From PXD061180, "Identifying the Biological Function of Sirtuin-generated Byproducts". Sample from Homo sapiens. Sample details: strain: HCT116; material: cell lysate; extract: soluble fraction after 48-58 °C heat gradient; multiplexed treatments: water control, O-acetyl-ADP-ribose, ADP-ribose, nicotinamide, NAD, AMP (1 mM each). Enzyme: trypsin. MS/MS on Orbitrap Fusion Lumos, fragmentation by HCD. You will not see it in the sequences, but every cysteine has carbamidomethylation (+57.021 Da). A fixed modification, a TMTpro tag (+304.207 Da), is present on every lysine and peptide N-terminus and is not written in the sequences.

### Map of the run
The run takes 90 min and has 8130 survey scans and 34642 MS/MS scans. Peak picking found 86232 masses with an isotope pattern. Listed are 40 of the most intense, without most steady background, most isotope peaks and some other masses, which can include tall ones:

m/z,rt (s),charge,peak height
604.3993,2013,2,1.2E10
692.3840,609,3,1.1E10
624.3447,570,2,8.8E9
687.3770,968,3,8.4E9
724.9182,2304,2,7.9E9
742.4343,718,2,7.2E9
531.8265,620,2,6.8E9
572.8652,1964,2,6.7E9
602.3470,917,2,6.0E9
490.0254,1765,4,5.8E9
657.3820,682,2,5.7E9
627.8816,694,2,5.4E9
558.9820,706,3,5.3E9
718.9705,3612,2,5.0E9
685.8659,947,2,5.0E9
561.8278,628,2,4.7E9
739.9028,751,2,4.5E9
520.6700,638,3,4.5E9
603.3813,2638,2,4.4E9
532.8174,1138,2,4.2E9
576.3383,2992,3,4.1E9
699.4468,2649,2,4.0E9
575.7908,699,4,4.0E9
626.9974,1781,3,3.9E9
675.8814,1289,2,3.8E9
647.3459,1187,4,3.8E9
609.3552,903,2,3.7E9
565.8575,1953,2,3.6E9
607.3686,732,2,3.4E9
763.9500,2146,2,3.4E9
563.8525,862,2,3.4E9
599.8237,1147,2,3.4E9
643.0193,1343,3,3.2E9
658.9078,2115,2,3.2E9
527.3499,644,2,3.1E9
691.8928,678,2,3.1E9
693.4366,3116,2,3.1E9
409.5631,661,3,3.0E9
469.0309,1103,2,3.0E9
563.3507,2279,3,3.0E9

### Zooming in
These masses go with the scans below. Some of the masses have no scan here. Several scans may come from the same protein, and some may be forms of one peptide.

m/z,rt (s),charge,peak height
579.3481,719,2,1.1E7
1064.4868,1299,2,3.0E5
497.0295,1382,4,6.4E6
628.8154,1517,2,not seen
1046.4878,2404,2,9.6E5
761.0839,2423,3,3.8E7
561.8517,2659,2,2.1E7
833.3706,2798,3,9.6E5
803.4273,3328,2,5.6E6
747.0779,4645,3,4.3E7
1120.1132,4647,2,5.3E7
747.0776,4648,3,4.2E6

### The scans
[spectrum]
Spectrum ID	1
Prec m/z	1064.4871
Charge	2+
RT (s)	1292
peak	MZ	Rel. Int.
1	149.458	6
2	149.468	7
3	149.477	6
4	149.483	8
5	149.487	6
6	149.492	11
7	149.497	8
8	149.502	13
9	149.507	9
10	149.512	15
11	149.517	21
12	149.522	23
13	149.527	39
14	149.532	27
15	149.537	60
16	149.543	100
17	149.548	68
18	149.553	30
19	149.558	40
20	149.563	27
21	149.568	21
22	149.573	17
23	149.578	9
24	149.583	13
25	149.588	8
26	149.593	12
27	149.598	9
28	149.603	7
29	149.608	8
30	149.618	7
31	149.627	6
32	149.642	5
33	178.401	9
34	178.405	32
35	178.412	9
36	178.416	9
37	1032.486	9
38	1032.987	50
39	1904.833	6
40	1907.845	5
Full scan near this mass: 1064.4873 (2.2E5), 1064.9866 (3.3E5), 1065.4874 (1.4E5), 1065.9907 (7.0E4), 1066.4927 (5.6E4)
What each peak is: parent-CH4SO(2+) (1032.486)
Peptide: NM[+15.9949]EVYLGEEYCGTSR 0.60
From: ATPase PAAT (PAAT, Q9H8K7), if the peptide is right

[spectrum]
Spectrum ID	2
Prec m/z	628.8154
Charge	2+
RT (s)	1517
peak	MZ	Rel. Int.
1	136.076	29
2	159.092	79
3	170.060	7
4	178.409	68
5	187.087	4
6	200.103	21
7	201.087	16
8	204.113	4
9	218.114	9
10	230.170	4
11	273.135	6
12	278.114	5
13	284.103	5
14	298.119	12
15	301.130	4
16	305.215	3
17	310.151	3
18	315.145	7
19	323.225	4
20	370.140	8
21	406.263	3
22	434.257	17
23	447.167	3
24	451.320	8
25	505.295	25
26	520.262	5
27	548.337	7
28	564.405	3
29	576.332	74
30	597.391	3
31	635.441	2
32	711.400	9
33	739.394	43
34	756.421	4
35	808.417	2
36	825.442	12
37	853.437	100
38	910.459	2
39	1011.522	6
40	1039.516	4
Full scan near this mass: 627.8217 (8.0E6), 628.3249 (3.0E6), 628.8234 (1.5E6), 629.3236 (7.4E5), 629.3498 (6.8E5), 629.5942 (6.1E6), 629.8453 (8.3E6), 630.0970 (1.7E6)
What each peak is: y2 +QA (218.114), b1 +E (434.257), b2 +A (505.295), b3 +A (576.332), b4 +Y (739.394), b5 +N (853.437), b6 +W (1039.516), y2-H2O (200.103), y2-NH3 (201.087), a1 (406.263), a3 (548.337), a4 (711.400), a5 (825.442), a6 (1011.522), int. NW-CO (273.135), int. YN (278.114), int. NW (301.130), int. WQ (315.145), imm(Y) (136.076), imm(W) (159.092), intact tag (305.215)
Peptide: EAAYNWQA 0.99
From: BTB/POZ domain-containing protein 2 (BTBD2, Q9BX70)

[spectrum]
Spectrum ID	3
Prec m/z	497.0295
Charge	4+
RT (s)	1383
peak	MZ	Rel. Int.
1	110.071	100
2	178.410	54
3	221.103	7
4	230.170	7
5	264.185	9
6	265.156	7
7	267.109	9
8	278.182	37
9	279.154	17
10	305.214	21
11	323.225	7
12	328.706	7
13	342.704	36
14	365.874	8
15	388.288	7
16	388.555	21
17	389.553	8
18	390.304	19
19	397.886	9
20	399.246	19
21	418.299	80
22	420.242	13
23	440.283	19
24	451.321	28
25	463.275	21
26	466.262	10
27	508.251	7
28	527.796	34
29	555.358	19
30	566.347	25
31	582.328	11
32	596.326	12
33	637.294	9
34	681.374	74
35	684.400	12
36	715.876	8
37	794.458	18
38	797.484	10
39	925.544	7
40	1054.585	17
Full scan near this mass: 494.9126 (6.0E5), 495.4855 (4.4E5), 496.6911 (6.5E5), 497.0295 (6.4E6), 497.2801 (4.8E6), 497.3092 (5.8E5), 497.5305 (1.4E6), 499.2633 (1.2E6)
What each peak is: y1 +K (451.321), y2 +D (566.347), y3 +D (681.374), y4 +I (794.458), y5(2+) +H (466.262), y9(2+) (715.876), b1 +I (418.299), b2 +H (555.358), b2(2+) (278.182), b3 +E (684.400), b3(2+) (342.704), b4 +L (797.484), b4(2+) (399.246), b5 +Q (925.544), b5(2+) (463.275), b6 +E (1054.585), b6(2+) (527.796), b7(2+) +H (596.326), b7(3+) (397.886), a1 (390.304), int. HE (267.109), int. HELQ (508.251), imm(H) (110.071), intact tag (305.214)
Peptide: IHELQEHIDDK 0.99
From: ATPase PAAT (PAAT, Q9H8K7)

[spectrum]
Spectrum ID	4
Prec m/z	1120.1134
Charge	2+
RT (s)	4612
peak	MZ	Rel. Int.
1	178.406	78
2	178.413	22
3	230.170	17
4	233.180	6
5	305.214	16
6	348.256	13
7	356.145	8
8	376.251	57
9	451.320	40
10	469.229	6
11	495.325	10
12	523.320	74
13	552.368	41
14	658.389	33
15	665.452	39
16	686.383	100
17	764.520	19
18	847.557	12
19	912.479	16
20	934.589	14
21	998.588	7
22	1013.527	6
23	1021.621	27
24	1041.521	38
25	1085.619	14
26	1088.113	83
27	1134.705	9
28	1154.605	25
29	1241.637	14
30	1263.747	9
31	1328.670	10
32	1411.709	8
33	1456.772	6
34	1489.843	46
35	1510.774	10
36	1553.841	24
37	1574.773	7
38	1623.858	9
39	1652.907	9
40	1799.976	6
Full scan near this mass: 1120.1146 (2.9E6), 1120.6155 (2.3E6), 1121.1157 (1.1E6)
What each peak is: y1 +K (451.320), y2 +T (552.368), y3 +L (665.452), y4 +V (764.520), y6 +SM[+15.9949] (998.588), y7 +S (1085.619), y11 (1553.841), b1 +A (376.251), b2 +F (523.320), b3 +Y (686.383), b5 +PE (912.479), b6 +E (1041.521), b7 +I (1154.605), b8 +S (1241.637), b9 +S (1328.670), b11 +M[+15.9949]V (1574.773), y5-CH4SO (847.557), y6-CH4SO (934.589), y7-CH4SO (1021.621), y8-CH4SO (1134.705), y9-CH4SO (1263.747), y11-CH4SO (1489.843), y12-CH4SO (1652.907), y13-CH4SO (1799.976), b10-CH4SO (1411.709), b11-CH4SO (1510.774), b12-CH4SO (1623.858), a1 (348.256), a2 (495.325), a3 (658.389), a6 (1013.527), parent-CH4SO(2+) (1088.113), int. PEE (356.145), int. PEEI (469.229), intact tag (305.214)
Peptide: AFYPEEISSM[+15.9949]VLTK 0.99
From: Heat shock 70 kDa protein 1A (HSPA1A, P0DMV8) (or a close relative)

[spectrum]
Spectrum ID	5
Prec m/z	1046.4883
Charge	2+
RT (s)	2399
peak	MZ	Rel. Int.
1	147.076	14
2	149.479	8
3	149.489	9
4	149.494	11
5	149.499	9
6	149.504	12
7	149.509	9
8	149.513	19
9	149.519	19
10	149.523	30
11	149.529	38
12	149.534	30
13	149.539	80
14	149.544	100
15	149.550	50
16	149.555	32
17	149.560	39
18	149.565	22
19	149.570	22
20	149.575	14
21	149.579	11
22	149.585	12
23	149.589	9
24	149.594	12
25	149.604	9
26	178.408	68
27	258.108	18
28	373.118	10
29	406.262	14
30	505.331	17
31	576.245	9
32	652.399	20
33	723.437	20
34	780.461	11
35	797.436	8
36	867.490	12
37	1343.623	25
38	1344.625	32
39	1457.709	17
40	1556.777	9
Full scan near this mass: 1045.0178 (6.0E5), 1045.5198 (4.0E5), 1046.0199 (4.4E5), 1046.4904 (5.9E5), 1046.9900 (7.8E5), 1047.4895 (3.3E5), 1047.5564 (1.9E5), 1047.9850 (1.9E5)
What each peak is: y1 +Q (147.076), b1 +T (406.262), b2 +V (505.331), b3 +F (652.399), b4 +A (723.437), b5 +G (780.461), b6 +S (867.490), b10 (1343.623), y2-H2O (258.108), b10 iso1 (1344.625)
Peptide: TVFAGSSCNDIVCTEQ 0.99
From: Autophagy-related protein 16-1 (ATG16L1, Q676U5)

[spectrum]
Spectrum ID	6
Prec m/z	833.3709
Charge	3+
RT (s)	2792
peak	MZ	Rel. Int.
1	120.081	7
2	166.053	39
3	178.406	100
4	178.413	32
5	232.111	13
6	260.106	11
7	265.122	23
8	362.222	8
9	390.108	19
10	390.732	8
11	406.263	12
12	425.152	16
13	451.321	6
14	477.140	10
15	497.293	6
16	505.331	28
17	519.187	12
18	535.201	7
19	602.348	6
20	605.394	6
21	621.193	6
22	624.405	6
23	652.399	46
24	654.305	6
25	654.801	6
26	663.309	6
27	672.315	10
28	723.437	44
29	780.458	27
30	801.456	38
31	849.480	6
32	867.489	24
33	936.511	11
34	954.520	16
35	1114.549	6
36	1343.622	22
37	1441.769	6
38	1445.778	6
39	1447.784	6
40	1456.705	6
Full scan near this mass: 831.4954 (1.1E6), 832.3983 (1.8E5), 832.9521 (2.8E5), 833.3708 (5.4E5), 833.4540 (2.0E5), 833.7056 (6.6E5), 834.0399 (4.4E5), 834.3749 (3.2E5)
Compared with scan 5, the neutral mass is about 406.13 Da heavier. The peaks in common include that scan's b1, b2, b3, b4, b5, b6 and b10.
What each peak is: y1 +M[+15.9949] (166.053), y2 +V (265.122), y3 +C (425.152), b1 +T (406.263), b2 +V (505.331), b3 +F (652.399), b4 +A (723.437), b5 +G (780.458), b6 +S (867.489), b7 +S (954.520), b8 +C (1114.549), b10 +ND (1343.622), b11 +I (1456.705), y4-H2O (535.201), b6-H2O (849.480), b7-H2O (936.511), a3 (624.405), int. VC-CO (232.111), int. VC (260.106), int. CND (390.108), int. SCND (477.140), int. CTEQ (519.187), imm(F) (120.081)
Peptide: TVFAGSSCNDIVCTEQCVM[+15.9949] 0.99
From: Autophagy-related protein 16-1 (ATG16L1, Q676U5)

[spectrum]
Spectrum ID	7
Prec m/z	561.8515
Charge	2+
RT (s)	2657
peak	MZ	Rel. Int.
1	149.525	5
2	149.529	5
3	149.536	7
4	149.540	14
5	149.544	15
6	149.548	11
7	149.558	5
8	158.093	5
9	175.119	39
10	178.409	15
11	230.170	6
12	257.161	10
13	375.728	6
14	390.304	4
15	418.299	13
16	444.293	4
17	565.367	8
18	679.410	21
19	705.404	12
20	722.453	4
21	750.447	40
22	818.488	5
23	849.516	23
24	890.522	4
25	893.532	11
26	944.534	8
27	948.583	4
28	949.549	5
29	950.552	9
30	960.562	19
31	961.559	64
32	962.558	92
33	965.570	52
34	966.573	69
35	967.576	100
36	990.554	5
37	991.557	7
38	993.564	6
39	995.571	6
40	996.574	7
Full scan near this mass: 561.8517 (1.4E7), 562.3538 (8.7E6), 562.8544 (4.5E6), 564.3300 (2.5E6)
What each peak is: y1 +R (175.119), y4 +AVV (444.293), y6 +FN (705.404), b1 +L (418.299), b2 +F (565.367), b3 +N (679.410), b4 +A (750.447), b5 +V (849.516), b6 +V (948.583), y1-NH3 (158.093), y2-NH3 (257.161), a1 (390.304), a4 (722.453)
Peptide: LFNAVVR 0.99
From: BTB/POZ domain-containing protein 2 (BTBD2, Q9BX70)

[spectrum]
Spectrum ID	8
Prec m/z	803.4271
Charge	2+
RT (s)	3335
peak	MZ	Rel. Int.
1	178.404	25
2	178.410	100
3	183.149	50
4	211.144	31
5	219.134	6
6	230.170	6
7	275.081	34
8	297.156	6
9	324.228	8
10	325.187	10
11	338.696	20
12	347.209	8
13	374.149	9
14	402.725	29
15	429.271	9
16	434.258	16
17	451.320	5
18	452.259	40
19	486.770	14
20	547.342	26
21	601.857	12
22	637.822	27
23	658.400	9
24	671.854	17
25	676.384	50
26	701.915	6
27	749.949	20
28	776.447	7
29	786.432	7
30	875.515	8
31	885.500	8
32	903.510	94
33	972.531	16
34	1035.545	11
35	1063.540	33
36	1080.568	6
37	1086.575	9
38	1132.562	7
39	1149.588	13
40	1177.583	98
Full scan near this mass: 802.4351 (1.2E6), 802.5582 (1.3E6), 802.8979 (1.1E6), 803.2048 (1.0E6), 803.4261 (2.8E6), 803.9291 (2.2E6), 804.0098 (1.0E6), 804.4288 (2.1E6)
What each peak is: y2 +IS (219.134), y4 +PI (429.271), b1 +E (434.258), b2 +L (547.342), b3 +E (676.384), b5 +QV (903.510), b6 +C (1063.540), b7 +N (1177.583), b4-H2O (786.432), b5-H2O (885.500), a5 (875.515), a6 (1035.545), a7 (1149.588), int. PII (324.228), int. NPI (325.187), int. VCN (374.149)
Peptide: ELEQVCNPIIS 0.99
From: Heat shock 70 kDa protein 1A (HSPA1A, P0DMV8)

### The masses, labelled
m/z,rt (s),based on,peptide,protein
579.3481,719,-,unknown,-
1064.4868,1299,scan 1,NM[+15.9949]EVYLGEEYCGTSR (uncertain),"PAAT, if the peptide is right"
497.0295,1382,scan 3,IHELQEHIDDK,PAAT
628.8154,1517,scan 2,EAAYNWQA,BTBD2
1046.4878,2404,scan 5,TVFAGSSCNDIVCTEQ,ATG16L1
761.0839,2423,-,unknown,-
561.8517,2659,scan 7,LFNAVVR,BTBD2
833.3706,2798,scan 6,TVFAGSSCNDIVCTEQCVM[+15.9949],ATG16L1
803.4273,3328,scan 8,ELEQVCNPIIS,HSPA1A
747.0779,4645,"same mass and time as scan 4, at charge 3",AFYPEEISSM[+15.9949]VLTK,HSPA1A (or a close relative)
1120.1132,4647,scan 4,AFYPEEISSM[+15.9949]VLTK,HSPA1A (or a close relative)
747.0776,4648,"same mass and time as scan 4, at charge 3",AFYPEEISSM[+15.9949]VLTK,HSPA1A (or a close relative)

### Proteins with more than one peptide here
- Scans 2 and 7: 2 peptides of BTB/POZ domain-containing protein 2 (BTBD2, Q9BX70). These scans cover residues 91-98 and 282-288 of its 525 residues.
- Scans 4 and 8: 2 peptides of Heat shock 70 kDa protein 1A (HSPA1A, P0DMV8). These scans cover residues 113-126 and 598-608 of its 641 residues. 1 of the peptides could also come from a close relative.
- Scans 5 and 6: 2 peptides of Autophagy-related protein 16-1 (ATG16L1, Q676U5). These scans cover residues 445-463 of its 607 residues.